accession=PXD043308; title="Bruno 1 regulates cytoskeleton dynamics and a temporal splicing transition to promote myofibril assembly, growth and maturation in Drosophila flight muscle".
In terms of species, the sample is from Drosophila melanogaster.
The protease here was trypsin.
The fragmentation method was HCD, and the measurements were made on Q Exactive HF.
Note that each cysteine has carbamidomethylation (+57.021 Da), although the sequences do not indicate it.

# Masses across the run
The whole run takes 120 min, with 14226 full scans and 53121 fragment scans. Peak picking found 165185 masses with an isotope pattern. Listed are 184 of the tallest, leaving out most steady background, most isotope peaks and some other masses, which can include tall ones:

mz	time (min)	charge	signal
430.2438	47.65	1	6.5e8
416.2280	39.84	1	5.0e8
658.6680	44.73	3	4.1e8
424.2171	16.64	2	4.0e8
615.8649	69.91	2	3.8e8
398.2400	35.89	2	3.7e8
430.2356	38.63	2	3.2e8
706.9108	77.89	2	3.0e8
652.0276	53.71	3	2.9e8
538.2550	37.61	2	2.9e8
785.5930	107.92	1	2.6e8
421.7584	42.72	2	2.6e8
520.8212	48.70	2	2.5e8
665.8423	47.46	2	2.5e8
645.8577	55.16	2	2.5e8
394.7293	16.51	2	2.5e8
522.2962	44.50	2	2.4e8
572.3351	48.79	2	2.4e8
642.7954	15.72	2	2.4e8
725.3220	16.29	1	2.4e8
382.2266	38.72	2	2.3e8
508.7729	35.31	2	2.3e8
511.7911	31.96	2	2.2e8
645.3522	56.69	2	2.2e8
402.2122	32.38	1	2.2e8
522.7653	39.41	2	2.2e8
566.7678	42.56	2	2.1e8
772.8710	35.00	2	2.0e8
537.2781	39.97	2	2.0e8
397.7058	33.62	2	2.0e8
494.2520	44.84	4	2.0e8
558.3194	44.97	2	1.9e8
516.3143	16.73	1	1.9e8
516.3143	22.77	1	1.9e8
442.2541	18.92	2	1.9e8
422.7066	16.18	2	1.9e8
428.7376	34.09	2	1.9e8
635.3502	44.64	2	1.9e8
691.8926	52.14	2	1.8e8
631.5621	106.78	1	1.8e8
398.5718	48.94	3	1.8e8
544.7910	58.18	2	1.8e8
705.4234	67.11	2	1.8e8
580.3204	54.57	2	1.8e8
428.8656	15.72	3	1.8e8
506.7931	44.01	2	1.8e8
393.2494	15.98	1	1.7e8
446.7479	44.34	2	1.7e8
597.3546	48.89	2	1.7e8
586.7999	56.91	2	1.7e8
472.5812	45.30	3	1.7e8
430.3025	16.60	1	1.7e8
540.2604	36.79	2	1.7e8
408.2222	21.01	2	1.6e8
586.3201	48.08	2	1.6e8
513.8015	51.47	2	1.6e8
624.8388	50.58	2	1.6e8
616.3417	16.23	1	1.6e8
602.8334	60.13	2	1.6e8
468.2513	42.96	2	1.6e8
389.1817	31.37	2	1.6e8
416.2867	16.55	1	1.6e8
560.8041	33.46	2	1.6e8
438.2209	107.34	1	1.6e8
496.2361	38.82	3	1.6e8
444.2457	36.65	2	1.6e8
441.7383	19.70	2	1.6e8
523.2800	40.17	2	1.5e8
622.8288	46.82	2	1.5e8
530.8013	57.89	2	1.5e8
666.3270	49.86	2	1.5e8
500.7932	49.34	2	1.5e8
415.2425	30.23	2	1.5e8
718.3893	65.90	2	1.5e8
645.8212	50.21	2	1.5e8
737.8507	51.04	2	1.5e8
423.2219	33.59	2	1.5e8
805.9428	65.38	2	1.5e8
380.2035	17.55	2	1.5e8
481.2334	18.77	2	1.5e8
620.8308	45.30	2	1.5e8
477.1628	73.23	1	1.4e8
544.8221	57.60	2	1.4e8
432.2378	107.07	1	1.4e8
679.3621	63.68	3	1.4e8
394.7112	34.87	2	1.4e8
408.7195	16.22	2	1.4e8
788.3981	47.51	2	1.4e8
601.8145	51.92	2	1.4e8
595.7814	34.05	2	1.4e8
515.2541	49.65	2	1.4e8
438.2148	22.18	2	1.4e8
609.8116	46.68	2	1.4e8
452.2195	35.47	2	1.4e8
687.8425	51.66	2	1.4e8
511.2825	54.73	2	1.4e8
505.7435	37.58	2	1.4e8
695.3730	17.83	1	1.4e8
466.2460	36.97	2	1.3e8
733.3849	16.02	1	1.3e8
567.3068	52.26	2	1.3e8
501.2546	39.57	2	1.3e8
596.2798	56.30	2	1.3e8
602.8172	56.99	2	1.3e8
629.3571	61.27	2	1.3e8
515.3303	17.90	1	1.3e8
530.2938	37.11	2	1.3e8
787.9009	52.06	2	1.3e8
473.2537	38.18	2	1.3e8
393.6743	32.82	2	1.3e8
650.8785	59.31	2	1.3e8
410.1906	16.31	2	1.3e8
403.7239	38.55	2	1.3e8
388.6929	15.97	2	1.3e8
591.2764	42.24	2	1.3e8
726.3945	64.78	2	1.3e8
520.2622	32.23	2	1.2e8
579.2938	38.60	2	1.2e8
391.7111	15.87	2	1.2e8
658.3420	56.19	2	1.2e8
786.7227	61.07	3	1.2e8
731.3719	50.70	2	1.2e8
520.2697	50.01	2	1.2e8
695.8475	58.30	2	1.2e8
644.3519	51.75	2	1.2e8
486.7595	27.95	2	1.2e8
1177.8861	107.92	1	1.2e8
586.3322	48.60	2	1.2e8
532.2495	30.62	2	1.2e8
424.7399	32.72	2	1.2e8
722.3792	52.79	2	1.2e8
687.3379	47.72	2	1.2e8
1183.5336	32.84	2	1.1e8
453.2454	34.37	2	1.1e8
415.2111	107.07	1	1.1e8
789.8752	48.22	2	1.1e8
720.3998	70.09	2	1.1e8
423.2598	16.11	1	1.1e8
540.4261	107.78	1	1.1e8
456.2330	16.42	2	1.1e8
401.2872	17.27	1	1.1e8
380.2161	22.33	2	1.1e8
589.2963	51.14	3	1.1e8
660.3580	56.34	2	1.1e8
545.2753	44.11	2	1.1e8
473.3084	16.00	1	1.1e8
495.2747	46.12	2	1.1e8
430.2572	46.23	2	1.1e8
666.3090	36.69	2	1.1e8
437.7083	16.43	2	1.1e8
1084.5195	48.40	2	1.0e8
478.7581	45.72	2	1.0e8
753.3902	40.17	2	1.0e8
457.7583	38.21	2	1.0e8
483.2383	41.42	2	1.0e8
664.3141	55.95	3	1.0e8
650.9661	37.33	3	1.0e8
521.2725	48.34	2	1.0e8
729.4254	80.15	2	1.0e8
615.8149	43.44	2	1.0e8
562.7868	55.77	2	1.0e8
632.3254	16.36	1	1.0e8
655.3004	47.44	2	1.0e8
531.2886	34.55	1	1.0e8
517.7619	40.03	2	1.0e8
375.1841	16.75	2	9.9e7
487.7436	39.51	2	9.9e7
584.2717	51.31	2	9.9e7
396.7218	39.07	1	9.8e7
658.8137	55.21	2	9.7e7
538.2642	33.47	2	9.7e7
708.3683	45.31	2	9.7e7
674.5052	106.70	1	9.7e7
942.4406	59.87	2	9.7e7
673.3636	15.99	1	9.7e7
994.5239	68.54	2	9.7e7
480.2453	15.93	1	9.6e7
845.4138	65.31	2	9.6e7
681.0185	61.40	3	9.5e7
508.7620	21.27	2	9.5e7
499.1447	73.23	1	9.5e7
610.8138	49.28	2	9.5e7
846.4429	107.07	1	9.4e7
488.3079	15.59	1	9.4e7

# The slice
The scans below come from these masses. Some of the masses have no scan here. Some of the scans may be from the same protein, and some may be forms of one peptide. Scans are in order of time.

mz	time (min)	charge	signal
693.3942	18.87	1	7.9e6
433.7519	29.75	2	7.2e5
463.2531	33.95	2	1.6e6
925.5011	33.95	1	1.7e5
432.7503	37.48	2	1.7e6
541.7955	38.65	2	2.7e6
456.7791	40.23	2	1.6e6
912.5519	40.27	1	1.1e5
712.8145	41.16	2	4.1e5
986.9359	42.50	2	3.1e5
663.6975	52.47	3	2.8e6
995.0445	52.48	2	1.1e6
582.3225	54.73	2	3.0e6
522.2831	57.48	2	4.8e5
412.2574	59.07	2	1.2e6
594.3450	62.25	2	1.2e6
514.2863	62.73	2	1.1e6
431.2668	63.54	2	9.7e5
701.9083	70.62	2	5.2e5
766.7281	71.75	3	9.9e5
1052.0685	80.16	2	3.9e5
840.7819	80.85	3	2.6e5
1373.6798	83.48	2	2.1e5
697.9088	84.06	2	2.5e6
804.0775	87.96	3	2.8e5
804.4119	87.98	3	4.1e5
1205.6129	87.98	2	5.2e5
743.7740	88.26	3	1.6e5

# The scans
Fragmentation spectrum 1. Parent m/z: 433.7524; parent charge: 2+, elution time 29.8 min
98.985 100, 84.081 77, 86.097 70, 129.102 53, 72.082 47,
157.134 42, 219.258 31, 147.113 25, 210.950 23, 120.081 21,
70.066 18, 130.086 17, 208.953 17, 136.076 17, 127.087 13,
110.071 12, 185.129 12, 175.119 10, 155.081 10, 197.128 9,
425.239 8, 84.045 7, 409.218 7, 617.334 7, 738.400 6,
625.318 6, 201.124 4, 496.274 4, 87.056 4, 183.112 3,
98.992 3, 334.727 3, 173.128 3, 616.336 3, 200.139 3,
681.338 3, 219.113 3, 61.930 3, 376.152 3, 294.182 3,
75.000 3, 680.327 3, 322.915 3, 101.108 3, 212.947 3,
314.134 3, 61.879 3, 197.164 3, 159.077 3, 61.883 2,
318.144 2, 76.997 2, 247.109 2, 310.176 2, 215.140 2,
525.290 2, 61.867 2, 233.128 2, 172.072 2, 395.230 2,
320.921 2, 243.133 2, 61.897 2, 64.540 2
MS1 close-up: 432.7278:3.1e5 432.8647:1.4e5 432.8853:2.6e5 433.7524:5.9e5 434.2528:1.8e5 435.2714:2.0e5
Peptide candidates: {"KLETTFK": "near certain"}
What each peak is: immonium K-17 = 84.081 | immonium L/I = 86.097 | y1-18 = 129.102 | y1 = 147.113 | immonium F = 120.081 | y1-17 = 130.086 | precursor-17^2 = 425.239 | immonium E-18 = 84.045 | y6 = 738.400 | y5 = 625.318 | y4 = 496.274 | y2 = 294.182 | a1 = 101.108 | y3 = 395.230

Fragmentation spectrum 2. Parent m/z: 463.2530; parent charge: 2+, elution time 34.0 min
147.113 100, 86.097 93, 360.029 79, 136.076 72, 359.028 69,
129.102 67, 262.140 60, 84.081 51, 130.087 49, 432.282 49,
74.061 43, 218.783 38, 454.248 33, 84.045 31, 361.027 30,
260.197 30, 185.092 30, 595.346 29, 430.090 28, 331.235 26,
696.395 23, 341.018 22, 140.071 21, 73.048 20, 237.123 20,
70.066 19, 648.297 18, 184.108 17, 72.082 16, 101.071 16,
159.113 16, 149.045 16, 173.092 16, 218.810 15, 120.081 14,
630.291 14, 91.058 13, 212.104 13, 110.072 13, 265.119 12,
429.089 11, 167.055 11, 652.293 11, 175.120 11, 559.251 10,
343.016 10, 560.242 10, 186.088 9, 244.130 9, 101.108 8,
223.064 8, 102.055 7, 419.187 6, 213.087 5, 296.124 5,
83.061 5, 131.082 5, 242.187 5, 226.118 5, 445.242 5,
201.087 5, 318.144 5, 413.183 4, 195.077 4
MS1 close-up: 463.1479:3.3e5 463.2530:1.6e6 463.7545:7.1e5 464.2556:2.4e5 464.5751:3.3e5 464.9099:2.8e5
Peptide candidates: {"QTTYTALK": "near certain"}
What each peak is: y1 = 147.113 | immonium L/I = 86.097 | immonium Y = 136.076 | y1-18 = 129.102 | immonium K-17 = 84.081 | y1-17 = 130.087 | y4 = 432.282 | immonium T = 74.061 | precursor-18^2 = 454.248 | immonium Q-17 = 84.045 | y2 = 260.197 | y5 = 595.346 | y3 = 331.235 | y6 = 696.395 | b6-18 = 648.297 | a1 = 101.071 | b2-18 = 212.104 | immonium K = 101.108 | b2-17 = 213.087 | y2-18 = 242.187

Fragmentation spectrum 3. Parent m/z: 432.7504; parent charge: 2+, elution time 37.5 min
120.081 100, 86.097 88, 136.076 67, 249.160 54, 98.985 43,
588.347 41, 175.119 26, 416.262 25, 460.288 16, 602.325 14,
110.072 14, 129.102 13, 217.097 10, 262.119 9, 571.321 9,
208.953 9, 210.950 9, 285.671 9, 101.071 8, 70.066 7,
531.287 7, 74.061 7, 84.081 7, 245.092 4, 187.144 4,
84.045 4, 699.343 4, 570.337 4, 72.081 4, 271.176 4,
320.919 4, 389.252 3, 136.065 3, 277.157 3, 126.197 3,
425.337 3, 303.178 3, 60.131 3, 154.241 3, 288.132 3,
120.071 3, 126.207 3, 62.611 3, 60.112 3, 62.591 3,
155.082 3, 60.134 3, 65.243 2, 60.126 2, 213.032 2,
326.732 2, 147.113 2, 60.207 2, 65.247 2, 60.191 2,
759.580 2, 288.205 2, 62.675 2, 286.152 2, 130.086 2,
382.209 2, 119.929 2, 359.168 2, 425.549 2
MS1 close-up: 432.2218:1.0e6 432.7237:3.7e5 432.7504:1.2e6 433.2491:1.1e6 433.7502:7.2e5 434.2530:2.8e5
Peptide candidates: {"YIQATIR": "near certain"}
What each peak is: immonium L/I = 86.097 | immonium Y = 136.076 | a2 = 249.160 | y5 = 588.347 | y1 = 175.119 | y4 = 460.288 | y5-17 = 571.321 | y5-18^2 = 285.671 | immonium Q = 101.071 | immonium T = 74.061 | immonium Q-17 = 84.045 | y5-18 = 570.337 | y2-17 = 271.176 | y3 = 389.252 | b2 = 277.157 | y2 = 288.205

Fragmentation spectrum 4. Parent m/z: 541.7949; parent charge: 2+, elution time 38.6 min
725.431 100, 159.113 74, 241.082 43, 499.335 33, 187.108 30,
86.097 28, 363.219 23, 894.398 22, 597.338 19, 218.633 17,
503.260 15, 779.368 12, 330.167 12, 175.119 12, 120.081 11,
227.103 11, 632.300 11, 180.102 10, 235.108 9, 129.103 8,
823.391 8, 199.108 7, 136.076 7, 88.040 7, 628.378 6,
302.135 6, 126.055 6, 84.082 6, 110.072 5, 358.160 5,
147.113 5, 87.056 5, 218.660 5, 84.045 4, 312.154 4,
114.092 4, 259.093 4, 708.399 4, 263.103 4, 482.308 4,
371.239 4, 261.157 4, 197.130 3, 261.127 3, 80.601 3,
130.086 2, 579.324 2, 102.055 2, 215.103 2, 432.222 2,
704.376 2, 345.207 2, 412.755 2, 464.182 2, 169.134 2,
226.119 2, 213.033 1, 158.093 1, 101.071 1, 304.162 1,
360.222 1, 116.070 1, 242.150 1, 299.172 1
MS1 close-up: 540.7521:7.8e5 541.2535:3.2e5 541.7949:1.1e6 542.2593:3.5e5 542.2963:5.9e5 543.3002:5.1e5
Peptide candidates: {"(ac)-TDVPEPVRK": "near certain"}
What each peak is: y6 = 725.431 | b2-18 = 241.082 | y4 = 499.335 | y6^2 = 363.219 | a3 = 330.167 | y1-18 = 129.103 | immonium D = 88.040 | y5 = 628.378 | immonium K-17 = 84.082 | b3 = 358.160 | y1 = 147.113 | immonium E-18 = 84.045 | internal-DVP = 312.154 | b2 = 259.093 | y6-17 = 708.399 | y4-17 = 482.308 | y1-17 = 130.086 | internal-PEPVR = 579.324 | immonium E = 102.055 | y7^2 = 412.755 | a1 = 116.070
Probable second peptide in the scan: SVDFEAQER, charge 2, m/z 540.75; its peaks: y1 = 175.119 | b2 = 187.108 | b3 = 302.135 | y2 = 304.162 | y3 = 432.222 | y4 = 503.260 | y5 = 632.300 | y6 = 779.368 | y7 = 894.398

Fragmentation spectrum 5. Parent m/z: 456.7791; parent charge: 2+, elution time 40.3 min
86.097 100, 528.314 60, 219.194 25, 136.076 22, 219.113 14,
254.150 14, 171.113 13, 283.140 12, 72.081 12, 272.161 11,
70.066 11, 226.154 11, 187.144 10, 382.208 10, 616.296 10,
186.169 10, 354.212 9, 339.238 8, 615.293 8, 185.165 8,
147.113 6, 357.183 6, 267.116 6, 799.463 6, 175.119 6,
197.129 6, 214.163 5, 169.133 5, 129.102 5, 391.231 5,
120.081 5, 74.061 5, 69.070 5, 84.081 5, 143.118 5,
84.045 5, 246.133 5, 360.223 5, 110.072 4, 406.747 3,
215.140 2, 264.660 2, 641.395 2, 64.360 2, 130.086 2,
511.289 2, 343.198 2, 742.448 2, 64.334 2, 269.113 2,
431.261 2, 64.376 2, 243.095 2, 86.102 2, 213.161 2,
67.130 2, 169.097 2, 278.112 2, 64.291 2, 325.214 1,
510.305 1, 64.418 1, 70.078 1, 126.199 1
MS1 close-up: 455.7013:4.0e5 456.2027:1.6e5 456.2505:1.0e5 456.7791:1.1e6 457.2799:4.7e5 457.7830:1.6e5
Peptide candidates: {"IGTLPANVK": "near certain"}
What each peak is: immonium L/I = 86.097 | y5 = 528.314 | b3-18 = 254.150 | b2 = 171.113 | internal-PAN = 283.140 | immonium V = 72.081 | b3 = 272.161 | immonium P = 70.066 | internal-TL-28 = 187.144 | internal-PANV = 382.208 | y1 = 147.113 | y8 = 799.463 | internal-TL-18 = 197.129 | y1-18 = 129.102 | y8-18^2 = 391.231 | immonium T = 74.061 | immonium K-17 = 84.081 | a2 = 143.118 | y3 = 360.223 | internal-TL = 215.140 | y5^2 = 264.660 | y6 = 641.395 | y1-17 = 130.086 | y5-17 = 511.289 | y3-17 = 343.198 | y7 = 742.448 | y4 = 431.261 | internal-PA = 169.097

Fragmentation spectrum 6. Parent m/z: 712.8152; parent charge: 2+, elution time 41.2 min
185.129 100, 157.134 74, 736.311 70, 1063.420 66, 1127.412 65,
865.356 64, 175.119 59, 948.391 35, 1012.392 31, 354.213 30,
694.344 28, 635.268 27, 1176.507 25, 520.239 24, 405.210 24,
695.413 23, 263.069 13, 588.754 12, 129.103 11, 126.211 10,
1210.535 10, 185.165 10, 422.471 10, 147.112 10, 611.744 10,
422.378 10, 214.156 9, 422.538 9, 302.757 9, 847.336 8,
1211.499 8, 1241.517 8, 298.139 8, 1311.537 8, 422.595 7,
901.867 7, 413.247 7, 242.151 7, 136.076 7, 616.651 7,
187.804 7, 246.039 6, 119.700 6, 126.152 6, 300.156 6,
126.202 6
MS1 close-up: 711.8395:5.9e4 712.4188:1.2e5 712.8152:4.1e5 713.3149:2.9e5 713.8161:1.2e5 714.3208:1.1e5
Peptide candidates: {"IALDM(ox)ETDDTER": "near certain"}
What each peak is: b2 = 185.129 | a2 = 157.134 | y6 = 736.311 | y9-64 = 1063.420 | y9 = 1127.412 | y7 = 865.356 | y1 = 175.119 | y8-64 = 948.391 | y8 = 1012.392 | y5 = 635.268 | y10-64 = 1176.507 | y4 = 520.239 | y3 = 405.210 | internal-DM(ox) = 263.069 | y10-18^2 = 611.744 | y7-18 = 847.336 | y11 = 1311.537 | internal-ALD = 300.156

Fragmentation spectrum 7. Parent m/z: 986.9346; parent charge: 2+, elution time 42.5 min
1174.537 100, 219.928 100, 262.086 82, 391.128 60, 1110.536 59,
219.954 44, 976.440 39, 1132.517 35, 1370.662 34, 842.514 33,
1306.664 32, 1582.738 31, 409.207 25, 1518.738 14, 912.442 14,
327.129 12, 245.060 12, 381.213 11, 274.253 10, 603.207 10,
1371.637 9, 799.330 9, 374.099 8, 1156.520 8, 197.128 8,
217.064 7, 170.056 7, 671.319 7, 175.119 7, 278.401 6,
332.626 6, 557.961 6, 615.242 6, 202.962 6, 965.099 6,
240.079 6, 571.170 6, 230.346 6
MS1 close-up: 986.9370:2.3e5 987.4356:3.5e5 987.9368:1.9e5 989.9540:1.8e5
Peptide candidates: {"M(ox)NEPDPVPTPEQQAEM(ox)K": "very likely"}
What each peak is: y10 = 1174.537 | b2 = 262.086 | b3 = 391.128 | y10-64 = 1110.536 | y8 = 976.440 | y12 = 1370.662 | y12-64 = 1306.664 | y14 = 1582.738 | internal-PDPV = 409.207 | y14-64 = 1518.738 | y8-64 = 912.442 | b3-64 = 327.129 | b2-17 = 245.060 | b5 = 603.207 | b7 = 799.330 | b3-17 = 374.099 | y10-18 = 1156.520 | internal-PV = 197.128

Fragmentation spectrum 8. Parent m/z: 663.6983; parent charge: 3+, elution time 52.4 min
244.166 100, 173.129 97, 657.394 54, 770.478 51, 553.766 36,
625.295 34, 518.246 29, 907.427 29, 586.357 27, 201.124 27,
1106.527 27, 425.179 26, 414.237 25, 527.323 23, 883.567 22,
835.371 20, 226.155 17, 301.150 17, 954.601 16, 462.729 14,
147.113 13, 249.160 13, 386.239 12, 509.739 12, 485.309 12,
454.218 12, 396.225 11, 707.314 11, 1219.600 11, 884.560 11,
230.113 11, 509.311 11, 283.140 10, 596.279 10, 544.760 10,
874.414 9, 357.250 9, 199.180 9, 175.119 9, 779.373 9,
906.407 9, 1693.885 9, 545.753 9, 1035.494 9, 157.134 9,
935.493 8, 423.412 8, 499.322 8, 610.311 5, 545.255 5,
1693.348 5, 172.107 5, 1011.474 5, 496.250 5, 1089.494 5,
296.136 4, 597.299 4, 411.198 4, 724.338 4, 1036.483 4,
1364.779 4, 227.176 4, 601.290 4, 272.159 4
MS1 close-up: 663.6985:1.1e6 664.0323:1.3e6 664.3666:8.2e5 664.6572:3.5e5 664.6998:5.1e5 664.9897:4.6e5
Peptide candidates: {"SIASHEPGQQALLATGAIPK": "near certain"}
What each peak is: y2 = 244.166 | a2 = 173.129 | y7 = 657.394 | y8 = 770.478 | b11^2 = 553.766 | b6 = 625.295 | b10^2 = 518.246 | b9 = 907.427 | y6 = 586.357 | b2 = 201.124 | b11 = 1106.527 | internal-ASHE = 425.179 | y9 = 883.567 | y2-18 = 226.155 | internal-ATGA = 301.150 | y10 = 954.601 | y1 = 147.113 | b10-17^2 = 509.739 | y5 = 485.309 | b9^2 = 454.218 | b12 = 1219.600 | internal-ATG = 230.113 | internal-PGQ = 283.140 | b11-18^2 = 544.760 | y3 = 357.250 | internal-LL-28 = 199.180 | b8 = 779.373 | b10 = 1035.494 | b12^2 = 610.311 | b11-17^2 = 545.255 | b5 = 496.250 | b11-17 = 1089.494 | internal-ASH = 296.136 | a6 = 597.299 | internal-PGQQ = 411.198 | y14 = 1364.779 | internal-LL = 227.176 | b3 = 272.159

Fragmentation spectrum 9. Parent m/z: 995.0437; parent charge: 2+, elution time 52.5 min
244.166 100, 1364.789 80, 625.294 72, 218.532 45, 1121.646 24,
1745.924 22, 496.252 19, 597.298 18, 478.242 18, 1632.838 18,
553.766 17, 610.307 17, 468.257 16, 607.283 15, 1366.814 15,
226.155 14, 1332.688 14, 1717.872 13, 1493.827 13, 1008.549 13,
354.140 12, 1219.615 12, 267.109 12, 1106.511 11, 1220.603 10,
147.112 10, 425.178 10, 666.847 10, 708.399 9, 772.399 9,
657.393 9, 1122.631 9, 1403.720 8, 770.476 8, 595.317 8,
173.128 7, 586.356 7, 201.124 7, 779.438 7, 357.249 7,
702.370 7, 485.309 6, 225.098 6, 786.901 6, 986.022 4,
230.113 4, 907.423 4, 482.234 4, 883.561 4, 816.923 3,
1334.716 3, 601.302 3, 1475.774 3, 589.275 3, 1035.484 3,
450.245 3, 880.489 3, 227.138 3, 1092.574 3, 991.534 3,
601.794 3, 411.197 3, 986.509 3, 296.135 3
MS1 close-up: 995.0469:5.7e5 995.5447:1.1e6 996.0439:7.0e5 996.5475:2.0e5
The same neutral mass as scan 8, at another charge and at about the same time. The peaks in common include scan 8's y2, y3, y5, y6, y7, y8, y9 and y14.
Peptide candidates: {"SIASHEPGQQALLATGAIPK": "near certain"}
What each peak is: y2 = 244.166 | y14 = 1364.789 | b6 = 625.294 | b18 = 1745.924 | b5 = 496.252 | a6 = 597.298 | b5-18 = 478.242 | b17 = 1632.838 | b11^2 = 553.766 | b12^2 = 610.307 | a5 = 468.257 | b6-18 = 607.283 | y2-18 = 226.155 | b13 = 1332.688 | y15 = 1493.827 | internal-SHE = 354.140 | b12 = 1219.615 | internal-HE = 267.109 | b11 = 1106.511 | y1 = 147.112 | internal-ASHE = 425.178 | b13^2 = 666.847 | b16-18^2 = 772.399 | y7 = 657.393 | b14 = 1403.720 | y8 = 770.476 | internal-PGQQAL = 595.317 | a2 = 173.128 | y6 = 586.356 | b2 = 201.124 | y3 = 357.249 | b14^2 = 702.370 | y5 = 485.309 | internal-SH = 225.098 | internal-ATG = 230.113 | b9 = 907.423 | internal-PGQQA = 482.234 | y9 = 883.561 | b17^2 = 816.923 | b12-18^2 = 601.302 | b10 = 1035.484 | y2-17 = 227.138 | b12-17^2 = 601.794 | internal-PGQQ = 411.197 | internal-ASH = 296.135

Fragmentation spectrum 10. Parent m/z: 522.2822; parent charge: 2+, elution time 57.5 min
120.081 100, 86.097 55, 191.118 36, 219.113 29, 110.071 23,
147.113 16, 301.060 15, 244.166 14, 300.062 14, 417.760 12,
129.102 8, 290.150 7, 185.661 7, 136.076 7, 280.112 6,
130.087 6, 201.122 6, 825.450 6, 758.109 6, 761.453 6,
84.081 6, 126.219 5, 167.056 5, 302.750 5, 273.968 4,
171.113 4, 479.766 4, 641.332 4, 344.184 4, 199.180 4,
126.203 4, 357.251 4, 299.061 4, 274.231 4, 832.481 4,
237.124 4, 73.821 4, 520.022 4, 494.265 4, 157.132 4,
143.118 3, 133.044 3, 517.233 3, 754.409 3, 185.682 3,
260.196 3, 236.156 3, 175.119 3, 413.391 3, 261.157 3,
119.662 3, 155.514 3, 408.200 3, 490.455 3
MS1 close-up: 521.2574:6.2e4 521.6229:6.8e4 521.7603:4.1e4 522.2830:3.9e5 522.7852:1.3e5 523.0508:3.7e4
Peptide candidates: {"FAALFM(ox)VTK": "near certain"}
What each peak is: immonium F = 120.081 | immonium L/I = 86.097 | a2 = 191.118 | b2 = 219.113 | y1 = 147.113 | y1-18 = 129.102 | b3 = 290.150 | y1-17 = 130.087 | internal-VT = 201.122 | y7 = 825.450 | y7-64 = 761.453 | immonium K-17 = 84.081 | y5 = 641.332 | y4 = 494.265 | y6 = 754.409 | internal-LF = 261.157

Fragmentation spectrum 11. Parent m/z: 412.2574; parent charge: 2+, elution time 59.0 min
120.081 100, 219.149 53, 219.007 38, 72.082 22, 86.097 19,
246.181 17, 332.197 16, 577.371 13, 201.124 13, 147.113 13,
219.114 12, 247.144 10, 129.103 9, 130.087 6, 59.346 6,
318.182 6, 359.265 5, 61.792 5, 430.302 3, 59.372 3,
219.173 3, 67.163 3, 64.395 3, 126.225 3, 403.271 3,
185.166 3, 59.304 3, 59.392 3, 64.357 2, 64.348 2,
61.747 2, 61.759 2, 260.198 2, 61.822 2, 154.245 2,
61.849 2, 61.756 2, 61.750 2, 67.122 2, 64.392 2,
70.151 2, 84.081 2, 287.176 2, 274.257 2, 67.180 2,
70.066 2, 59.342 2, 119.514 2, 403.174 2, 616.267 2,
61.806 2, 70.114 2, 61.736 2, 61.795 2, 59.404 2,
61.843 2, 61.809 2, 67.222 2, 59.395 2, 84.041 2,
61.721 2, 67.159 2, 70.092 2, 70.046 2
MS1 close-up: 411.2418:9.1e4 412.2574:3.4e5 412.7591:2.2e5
Peptide candidates: {"FVFAIVK": "near certain"}
What each peak is: immonium F = 120.081 | a2 = 219.149 | immonium V = 72.082 | immonium L/I = 86.097 | y2 = 246.181 | internal-FAI = 332.197 | y5 = 577.371 | y1 = 147.113 | internal-FA = 219.114 | b2 = 247.144 | y1-18 = 129.103 | y1-17 = 130.087 | internal-VFA = 318.182 | y3 = 359.265 | y4 = 430.302 | immonium K-17 = 84.081

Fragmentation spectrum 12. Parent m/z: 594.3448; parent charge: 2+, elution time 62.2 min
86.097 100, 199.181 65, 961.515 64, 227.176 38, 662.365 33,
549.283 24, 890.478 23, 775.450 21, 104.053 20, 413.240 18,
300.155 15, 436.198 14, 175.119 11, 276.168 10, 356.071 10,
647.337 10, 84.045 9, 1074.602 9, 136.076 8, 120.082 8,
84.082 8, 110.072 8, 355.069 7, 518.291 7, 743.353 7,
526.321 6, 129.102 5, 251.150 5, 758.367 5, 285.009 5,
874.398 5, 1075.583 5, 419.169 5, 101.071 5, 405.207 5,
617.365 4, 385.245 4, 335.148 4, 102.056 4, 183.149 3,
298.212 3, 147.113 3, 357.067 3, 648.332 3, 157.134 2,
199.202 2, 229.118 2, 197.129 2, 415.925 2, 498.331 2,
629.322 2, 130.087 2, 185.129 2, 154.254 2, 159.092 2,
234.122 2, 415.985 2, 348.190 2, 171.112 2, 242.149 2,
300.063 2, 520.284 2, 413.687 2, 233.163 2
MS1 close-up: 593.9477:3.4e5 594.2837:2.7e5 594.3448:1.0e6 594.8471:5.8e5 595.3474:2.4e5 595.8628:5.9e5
Peptide candidates: {"ILADILITCR": "near certain"}
What each peak is: immonium L/I = 86.097 | a2 = 199.181 | y8 = 961.515 | b2 = 227.176 | y5 = 662.365 | y4 = 549.283 | y7 = 890.478 | y6 = 775.450 | b4 = 413.240 | internal-LAD = 300.155 | y3 = 436.198 | y1 = 175.119 | y9 = 1074.602 | b5 = 526.321 | y3-17 = 419.169 | a4 = 385.245 | y2 = 335.148 | b3 = 298.212 | internal-LA-28 = 157.134 | internal-DI = 229.118 | a5 = 498.331 | internal-LA = 185.129

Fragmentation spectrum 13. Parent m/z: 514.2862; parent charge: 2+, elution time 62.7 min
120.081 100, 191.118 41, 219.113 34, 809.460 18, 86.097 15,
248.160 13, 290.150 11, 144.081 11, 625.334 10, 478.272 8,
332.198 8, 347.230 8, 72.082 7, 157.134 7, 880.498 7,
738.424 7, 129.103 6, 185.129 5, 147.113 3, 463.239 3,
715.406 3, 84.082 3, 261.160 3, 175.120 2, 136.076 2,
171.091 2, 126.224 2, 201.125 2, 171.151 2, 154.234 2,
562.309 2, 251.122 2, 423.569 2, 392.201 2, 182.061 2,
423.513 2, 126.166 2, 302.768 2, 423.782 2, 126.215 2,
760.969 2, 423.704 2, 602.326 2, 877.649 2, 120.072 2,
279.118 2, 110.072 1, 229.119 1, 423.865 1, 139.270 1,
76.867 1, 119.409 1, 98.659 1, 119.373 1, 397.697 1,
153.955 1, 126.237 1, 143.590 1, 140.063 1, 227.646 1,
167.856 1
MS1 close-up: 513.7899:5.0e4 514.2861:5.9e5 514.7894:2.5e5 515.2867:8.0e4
Against scan 10, the neutral mass is about 15.99 Da lighter. Shared peaks include scan 10's b2, b3 and y1. Shifted by that mass: that scan's y4 to 478.272, y5 to 625.334, y6 to 738.424, y7 to 809.460.
Peptide candidates: {"FAALFMVTK": "near certain"}
What each peak is: immonium F = 120.081 | a2 = 191.118 | b2 = 219.113 | y7 = 809.460 | immonium L/I = 86.097 | y2 = 248.160 | b3 = 290.150 | y5 = 625.334 | y4 = 478.272 | internal-ALF = 332.198 | y3 = 347.230 | immonium V = 72.082 | internal-AL-28 = 157.134 | y8 = 880.498 | y6 = 738.424 | y1-18 = 129.103 | internal-AL = 185.129 | y1 = 147.113 | internal-ALFM = 463.239 | immonium K-17 = 84.082 | internal-LF = 261.160 | internal-VT = 201.125 | internal-FM-28 = 251.122 | internal-LFM = 392.201 | internal-FM = 279.118

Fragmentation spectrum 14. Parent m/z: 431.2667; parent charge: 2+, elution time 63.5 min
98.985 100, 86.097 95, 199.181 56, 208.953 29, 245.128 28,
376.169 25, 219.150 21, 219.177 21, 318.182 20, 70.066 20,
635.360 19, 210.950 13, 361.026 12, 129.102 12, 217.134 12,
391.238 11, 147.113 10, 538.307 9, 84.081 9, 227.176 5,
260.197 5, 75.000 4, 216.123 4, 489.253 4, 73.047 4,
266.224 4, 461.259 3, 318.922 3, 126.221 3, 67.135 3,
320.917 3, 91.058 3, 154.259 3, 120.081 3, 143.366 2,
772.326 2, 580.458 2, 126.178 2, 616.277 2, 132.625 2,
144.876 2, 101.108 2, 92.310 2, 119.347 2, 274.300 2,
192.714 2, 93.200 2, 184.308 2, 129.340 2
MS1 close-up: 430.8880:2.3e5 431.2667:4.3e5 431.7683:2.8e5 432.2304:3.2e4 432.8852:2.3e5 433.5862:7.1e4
Peptide candidates: {"LLPFMLK": "near certain"}
What each peak is: immonium L/I = 86.097 | a2 = 199.181 | internal-PF = 245.128 | internal-PFM = 376.169 | y5^2 = 318.182 | immonium P = 70.066 | y5 = 635.360 | y1-18 = 129.102 | internal-PF-28 = 217.134 | y3 = 391.238 | y1 = 147.113 | y4 = 538.307 | immonium K-17 = 84.081 | b2 = 227.176 | y2 = 260.197 | internal-LPFM = 489.253 | immonium F = 120.081 | immonium K = 101.108

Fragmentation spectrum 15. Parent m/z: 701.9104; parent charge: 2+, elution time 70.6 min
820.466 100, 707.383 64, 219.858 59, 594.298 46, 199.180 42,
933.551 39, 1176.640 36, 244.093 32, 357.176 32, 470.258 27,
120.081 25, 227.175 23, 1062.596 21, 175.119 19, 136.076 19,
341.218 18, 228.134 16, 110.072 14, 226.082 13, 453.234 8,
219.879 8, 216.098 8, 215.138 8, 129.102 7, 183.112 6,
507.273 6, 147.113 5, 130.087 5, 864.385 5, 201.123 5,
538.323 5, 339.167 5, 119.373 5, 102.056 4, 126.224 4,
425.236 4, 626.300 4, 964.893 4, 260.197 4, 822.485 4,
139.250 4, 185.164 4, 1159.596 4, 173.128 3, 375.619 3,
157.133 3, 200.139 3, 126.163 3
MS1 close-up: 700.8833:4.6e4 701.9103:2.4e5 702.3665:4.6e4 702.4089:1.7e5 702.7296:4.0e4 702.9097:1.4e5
Peptide candidates: {"LLNEILLSNFAR": "near certain"}
What each peak is: y7 = 820.466 | y6 = 707.383 | y5 = 594.298 | a2 = 199.180 | y8 = 933.551 | y10 = 1176.640 | internal-NE = 244.093 | internal-LNE = 357.176 | b4 = 470.258 | immonium F = 120.081 | b2 = 227.175 | y9 = 1062.596 | y1 = 175.119 | b3 = 341.218 | internal-LN = 228.134 | internal-NE-18 = 226.082 | b4-17 = 453.234 | internal-NE-28 = 216.098 | internal-LS-18 = 183.112 | internal-LS = 201.123 | internal-LNE-18 = 339.167 | immonium E = 102.056 | internal-LS-28 = 173.128 | internal-LN-28 = 200.139

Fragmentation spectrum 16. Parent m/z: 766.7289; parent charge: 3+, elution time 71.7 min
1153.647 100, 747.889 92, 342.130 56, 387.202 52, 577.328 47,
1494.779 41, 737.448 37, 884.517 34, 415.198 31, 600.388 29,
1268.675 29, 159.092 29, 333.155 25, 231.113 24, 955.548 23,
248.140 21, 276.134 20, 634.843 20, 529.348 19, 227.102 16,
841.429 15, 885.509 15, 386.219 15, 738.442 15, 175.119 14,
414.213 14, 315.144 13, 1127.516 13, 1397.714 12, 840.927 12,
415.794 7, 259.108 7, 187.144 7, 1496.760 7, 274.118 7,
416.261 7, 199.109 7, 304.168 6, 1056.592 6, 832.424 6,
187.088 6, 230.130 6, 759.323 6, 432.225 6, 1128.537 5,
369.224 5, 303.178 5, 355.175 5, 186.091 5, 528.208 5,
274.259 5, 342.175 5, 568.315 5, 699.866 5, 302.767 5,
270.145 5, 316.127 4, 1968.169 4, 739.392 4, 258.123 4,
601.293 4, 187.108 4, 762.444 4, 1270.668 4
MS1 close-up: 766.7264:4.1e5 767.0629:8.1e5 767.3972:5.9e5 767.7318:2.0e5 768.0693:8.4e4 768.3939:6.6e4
Peptide candidates: {"QFGVVSWPEDPTAFHALIQR": "near certain"}
What each peak is: y10 = 1153.647 | y13^2 = 747.889 | internal-PED = 342.130 | y10^2 = 577.328 | y13 = 1494.779 | y6 = 737.448 | y7 = 884.517 | b4-17 = 415.198 | y5 = 600.388 | y11 = 1268.675 | immonium W = 159.092 | b3 = 333.155 | y8 = 955.548 | a2 = 248.140 | b2 = 276.134 | y11^2 = 634.843 | y4 = 529.348 | internal-PE = 227.102 | y14^2+i = 841.429 | y1 = 175.119 | b4-18 = 414.213 | b3-18 = 315.144 | b10-18 = 1127.516 | y12 = 1397.714 | y14^2 = 840.927 | b2-17 = 259.108 | internal-SW = 274.118 | y3 = 416.261 | internal-PT = 199.109 | internal-FGV = 304.168 | y9 = 1056.592 | y14-17^2 = 832.424 | b4 = 432.225 | y6^2 = 369.224 | y2 = 303.178 | internal-WPED = 528.208 | y10-18^2 = 568.315 | internal-PTA = 270.145 | b3-17 = 316.127 | b2-18 = 258.123 | b6-17 = 601.293 | internal-VS = 187.108

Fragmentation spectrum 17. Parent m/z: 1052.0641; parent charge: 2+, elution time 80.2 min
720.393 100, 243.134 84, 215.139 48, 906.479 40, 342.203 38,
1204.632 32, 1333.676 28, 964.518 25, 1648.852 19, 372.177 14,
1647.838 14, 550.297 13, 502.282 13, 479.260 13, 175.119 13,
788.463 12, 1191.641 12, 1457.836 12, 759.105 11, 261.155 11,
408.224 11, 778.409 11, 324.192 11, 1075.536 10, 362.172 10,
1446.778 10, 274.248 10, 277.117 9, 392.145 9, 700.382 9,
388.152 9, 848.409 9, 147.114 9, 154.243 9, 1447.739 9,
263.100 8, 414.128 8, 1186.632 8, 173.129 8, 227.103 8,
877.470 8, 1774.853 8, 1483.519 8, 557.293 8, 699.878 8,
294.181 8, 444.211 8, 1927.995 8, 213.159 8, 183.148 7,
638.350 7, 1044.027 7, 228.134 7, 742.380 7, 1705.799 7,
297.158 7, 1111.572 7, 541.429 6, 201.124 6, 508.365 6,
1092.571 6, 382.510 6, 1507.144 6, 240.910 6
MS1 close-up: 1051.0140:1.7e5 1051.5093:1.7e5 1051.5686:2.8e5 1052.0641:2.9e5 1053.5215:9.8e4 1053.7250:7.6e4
Peptide candidates: {"EIVINSLEGQIWPESLFK selected as M+1": "near certain"}
What each peak is: y6 = 720.393 | b2 = 243.134 | a2 = 215.139 | y7 = 906.479 | b3 = 342.203 | y10 = 1204.632 | y11 = 1333.676 | y14+i = 1648.852 | y14 = 1647.838 | b3-18 = 324.192 | y12 = 1446.778 | y1 = 147.114 | y10-18 = 1186.632 | internal-SL-28 = 173.129 | internal-PE = 227.103 | y2 = 294.181 | internal-NSLE = 444.211 | internal-IV = 213.159 | b6-18 = 638.350 | internal-IN = 228.134 | internal-SL = 201.124

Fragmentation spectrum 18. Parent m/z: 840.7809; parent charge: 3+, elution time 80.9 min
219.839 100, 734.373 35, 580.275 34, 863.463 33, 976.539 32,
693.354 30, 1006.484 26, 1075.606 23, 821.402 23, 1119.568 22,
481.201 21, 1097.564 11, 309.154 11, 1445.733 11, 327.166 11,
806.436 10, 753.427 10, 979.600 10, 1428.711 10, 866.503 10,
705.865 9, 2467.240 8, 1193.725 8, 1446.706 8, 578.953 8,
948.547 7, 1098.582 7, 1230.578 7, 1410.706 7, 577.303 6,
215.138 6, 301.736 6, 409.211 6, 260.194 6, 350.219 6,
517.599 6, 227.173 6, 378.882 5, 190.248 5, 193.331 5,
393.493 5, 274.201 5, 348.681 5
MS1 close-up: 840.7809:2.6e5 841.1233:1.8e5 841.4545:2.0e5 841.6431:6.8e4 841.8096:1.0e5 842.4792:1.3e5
Peptide candidates: {"DDIHVLIGLVPTQLNASPLDFDK": "near certain"}
What each peak is: y6 = 734.373 | b5 = 580.275 | b8 = 863.463 | b9 = 976.539 | b6 = 693.354 | y9 = 1006.484 | b10 = 1075.606 | y7 = 821.402 | y10 = 1119.568 | b4 = 481.201 | internal-PTQ-18 = 309.154 | y13 = 1445.733 | internal-PTQ = 327.166 | b7 = 806.436 | y13-17 = 1428.711 | a9 = 948.547 | y11-17 = 1230.578 | y3 = 409.211 | internal-IHV = 350.219 | internal-LI = 227.173

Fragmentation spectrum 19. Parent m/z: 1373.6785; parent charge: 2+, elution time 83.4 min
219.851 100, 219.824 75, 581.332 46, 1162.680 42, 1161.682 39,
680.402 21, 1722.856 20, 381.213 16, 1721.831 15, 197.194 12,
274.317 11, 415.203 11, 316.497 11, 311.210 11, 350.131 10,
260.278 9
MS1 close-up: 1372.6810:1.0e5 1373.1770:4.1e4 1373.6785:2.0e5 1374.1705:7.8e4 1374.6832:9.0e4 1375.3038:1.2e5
Peptide candidates: {"FLWDAYNIDESNDPTALVVSIAYK selected as M+2": "long shot", "FLWDAYNIDESN(deam)DPTALVVSIAYK selected as M+1": "long shot"}
The extra dalton could be deamidation or an isotope peak.
What each peak is for the first candidate: y5 = 581.332 | y11+i = 1162.680 | y11 = 1161.682 | y6 = 680.402 | y3 = 381.213 | y16 = 1721.831

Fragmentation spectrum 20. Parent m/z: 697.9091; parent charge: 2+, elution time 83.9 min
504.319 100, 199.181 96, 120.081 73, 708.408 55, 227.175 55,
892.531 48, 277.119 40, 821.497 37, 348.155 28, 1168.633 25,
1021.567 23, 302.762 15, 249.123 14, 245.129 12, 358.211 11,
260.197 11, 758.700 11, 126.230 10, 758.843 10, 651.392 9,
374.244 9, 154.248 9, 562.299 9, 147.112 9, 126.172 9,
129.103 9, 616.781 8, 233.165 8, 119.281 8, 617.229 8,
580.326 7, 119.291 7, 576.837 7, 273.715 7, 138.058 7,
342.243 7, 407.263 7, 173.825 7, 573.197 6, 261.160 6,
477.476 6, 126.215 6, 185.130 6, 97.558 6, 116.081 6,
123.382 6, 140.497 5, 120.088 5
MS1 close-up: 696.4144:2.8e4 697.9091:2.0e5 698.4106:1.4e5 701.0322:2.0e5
Peptide candidates: {"LLFEAIGFPFLK": "near certain"}
What each peak is: y4 = 504.319 | a2 = 199.181 | immonium F = 120.081 | y6 = 708.408 | b2 = 227.175 | y8 = 892.531 | internal-FE = 277.119 | y7 = 821.497 | internal-FEA = 348.155 | y10 = 1168.633 | y9 = 1021.567 | internal-FE-28 = 249.123 | internal-FP = 245.129 | internal-PFL = 358.211 | y2 = 260.197 | y5 = 651.392 | b3 = 374.244 | y1 = 147.112 | y1-18 = 129.103 | internal-LF-28 = 233.165 | y3 = 407.263 | internal-LF = 261.160 | internal-AI = 185.130

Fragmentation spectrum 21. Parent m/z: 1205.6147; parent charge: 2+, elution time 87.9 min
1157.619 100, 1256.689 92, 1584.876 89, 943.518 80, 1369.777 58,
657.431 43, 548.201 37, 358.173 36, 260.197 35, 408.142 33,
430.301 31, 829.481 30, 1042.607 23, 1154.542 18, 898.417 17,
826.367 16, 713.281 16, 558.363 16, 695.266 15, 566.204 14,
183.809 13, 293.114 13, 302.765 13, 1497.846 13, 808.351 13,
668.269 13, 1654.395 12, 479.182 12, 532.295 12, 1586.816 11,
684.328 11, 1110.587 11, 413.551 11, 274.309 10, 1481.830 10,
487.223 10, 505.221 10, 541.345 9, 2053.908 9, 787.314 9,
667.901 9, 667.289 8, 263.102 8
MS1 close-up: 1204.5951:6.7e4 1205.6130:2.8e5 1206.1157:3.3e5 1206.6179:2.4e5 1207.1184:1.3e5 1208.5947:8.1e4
Peptide candidates: {"SAYEDFLSQLVDVNGDVQAVLK": "near certain"}
What each peak is: y11 = 1157.619 | y12 = 1256.689 | y15 = 1584.876 | y9 = 943.518 | y13 = 1369.777 | y6 = 657.431 | b5-18 = 548.201 | y2 = 260.197 | internal-YED = 408.142 | y4 = 430.301 | y8 = 829.481 | y10 = 1042.607 | b10 = 1154.542 | b7 = 826.367 | b6 = 713.281 | y5 = 558.363 | b6-18 = 695.266 | b5 = 566.204 | internal-YE = 293.114 | y14 = 1497.846 | b7-18 = 808.351 | internal-AYED = 479.182 | internal-DF = 263.102

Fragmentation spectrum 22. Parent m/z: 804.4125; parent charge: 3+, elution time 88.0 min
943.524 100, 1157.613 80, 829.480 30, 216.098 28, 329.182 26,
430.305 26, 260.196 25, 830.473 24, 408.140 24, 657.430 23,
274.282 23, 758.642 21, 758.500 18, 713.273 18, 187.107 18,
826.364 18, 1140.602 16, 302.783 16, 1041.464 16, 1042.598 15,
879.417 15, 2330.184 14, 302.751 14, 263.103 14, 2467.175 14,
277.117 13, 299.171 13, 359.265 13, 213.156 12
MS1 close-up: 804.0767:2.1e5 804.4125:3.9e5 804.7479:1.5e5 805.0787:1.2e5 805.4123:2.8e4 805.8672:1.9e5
Peptide candidates: {"SAYEDFLSQLVDVNGDVQAVLK selected as M+1": "near certain"}
What each peak is: y9 = 943.524 | y11 = 1157.613 | y8 = 829.480 | internal-SQ = 216.098 | internal-LSQ = 329.182 | y4 = 430.305 | y2 = 260.196 | internal-YED = 408.140 | y6 = 657.430 | b6 = 713.273 | b7 = 826.364 | y11-17 = 1140.602 | b9 = 1041.464 | y10 = 1042.598 | internal-DF = 263.103 | internal-VQA = 299.171 | y3 = 359.265

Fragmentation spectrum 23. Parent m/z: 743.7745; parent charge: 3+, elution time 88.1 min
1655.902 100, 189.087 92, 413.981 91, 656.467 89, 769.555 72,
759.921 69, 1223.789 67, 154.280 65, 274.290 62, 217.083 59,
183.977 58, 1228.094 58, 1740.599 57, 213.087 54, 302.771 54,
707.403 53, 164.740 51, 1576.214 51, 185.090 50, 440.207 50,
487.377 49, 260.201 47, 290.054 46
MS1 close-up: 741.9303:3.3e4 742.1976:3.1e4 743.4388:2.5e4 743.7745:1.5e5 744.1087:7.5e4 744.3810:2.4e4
Peptide candidates: {"DTPDNLVIHGNLAVLGLLLLK selected as M+1": "very likely"}
What each peak is: a2 = 189.087 | y6 = 656.467 | y7 = 769.555 | y12 = 1223.789 | b2 = 217.083 | y2 = 260.201

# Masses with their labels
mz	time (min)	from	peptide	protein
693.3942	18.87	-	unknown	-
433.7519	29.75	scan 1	KLETTFK	Neurochondrin
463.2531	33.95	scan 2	QTTYTALK	Neurochondrin
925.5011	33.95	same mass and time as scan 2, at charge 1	QTTYTALK	Neurochondrin
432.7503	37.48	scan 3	YIQATIR	Neurochondrin
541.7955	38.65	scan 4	(ac)-TDVPEPVRK	Neurochondrin
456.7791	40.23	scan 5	IGTLPANVK	Neurochondrin
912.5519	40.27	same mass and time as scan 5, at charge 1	IGTLPANVK	Neurochondrin
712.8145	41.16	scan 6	IALDM(ox)ETDDTER	Neurochondrin
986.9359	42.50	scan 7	M(ox)NEPDPVPTPEQQAEM(ox)K	Neurochondrin
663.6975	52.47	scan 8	SIASHEPGQQALLATGAIPK	Neurochondrin
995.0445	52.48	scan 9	SIASHEPGQQALLATGAIPK	Neurochondrin
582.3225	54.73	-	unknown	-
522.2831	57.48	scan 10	FAALFM(ox)VTK	Neurochondrin
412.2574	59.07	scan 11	FVFAIVK	Neurochondrin
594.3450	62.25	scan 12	ILADILITCR	Neurochondrin
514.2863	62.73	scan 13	FAALFMVTK	Neurochondrin
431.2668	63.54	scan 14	LLPFMLK	Neurochondrin
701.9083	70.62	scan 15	LLNEILLSNFAR	Uncharacterized protein (A8DYL4)
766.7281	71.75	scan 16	QFGVVSWPEDPTAFHALIQR	Neurochondrin
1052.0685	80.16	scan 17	EIVINSLEGQIWPESLFK selected as M+1	Neurochondrin
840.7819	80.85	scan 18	DDIHVLIGLVPTQLNASPLDFDK	Uncharacterized protein (A8DYL4)
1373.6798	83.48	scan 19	FLWDAYNIDESNDPTALVVSIAYK selected as M+2 (only a guess)	Neurochondrin, if the peptide is right
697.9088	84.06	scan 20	LLFEAIGFPFLK	Neurochondrin
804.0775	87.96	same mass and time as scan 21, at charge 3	SAYEDFLSQLVDVNGDVQAVLK	Neurochondrin
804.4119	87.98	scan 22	SAYEDFLSQLVDVNGDVQAVLK selected as M+1	Neurochondrin
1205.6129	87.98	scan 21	SAYEDFLSQLVDVNGDVQAVLK	Neurochondrin
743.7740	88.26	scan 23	DTPDNLVIHGNLAVLGLLLLK selected as M+1	Neurochondrin

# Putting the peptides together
- Scans 1, 2, 3, 4, 5, 6, 7, 8, 9, 10, 11, 12, 13, 14, 16, 17, 20, 21, 22 and 23: 17 peptides of Neurochondrin homolog (Neurochondrin, Q9VI25). These scans cover residues 2-10, 25-33, 47-58, 133-152, 177-208, 215-224, 226-243, 305-311, 343-350, 379-385, 405-411, 493-509, 555-575, 591-597 and 670-700 of its 723 residues. Scan 19 may belong here too.
- Scans 15 and 18: 2 peptides of Uncharacterized protein (Dmel\CG34206, A8DYL4). These scans cover residues 26-48 and 111-122 of its 275 residues.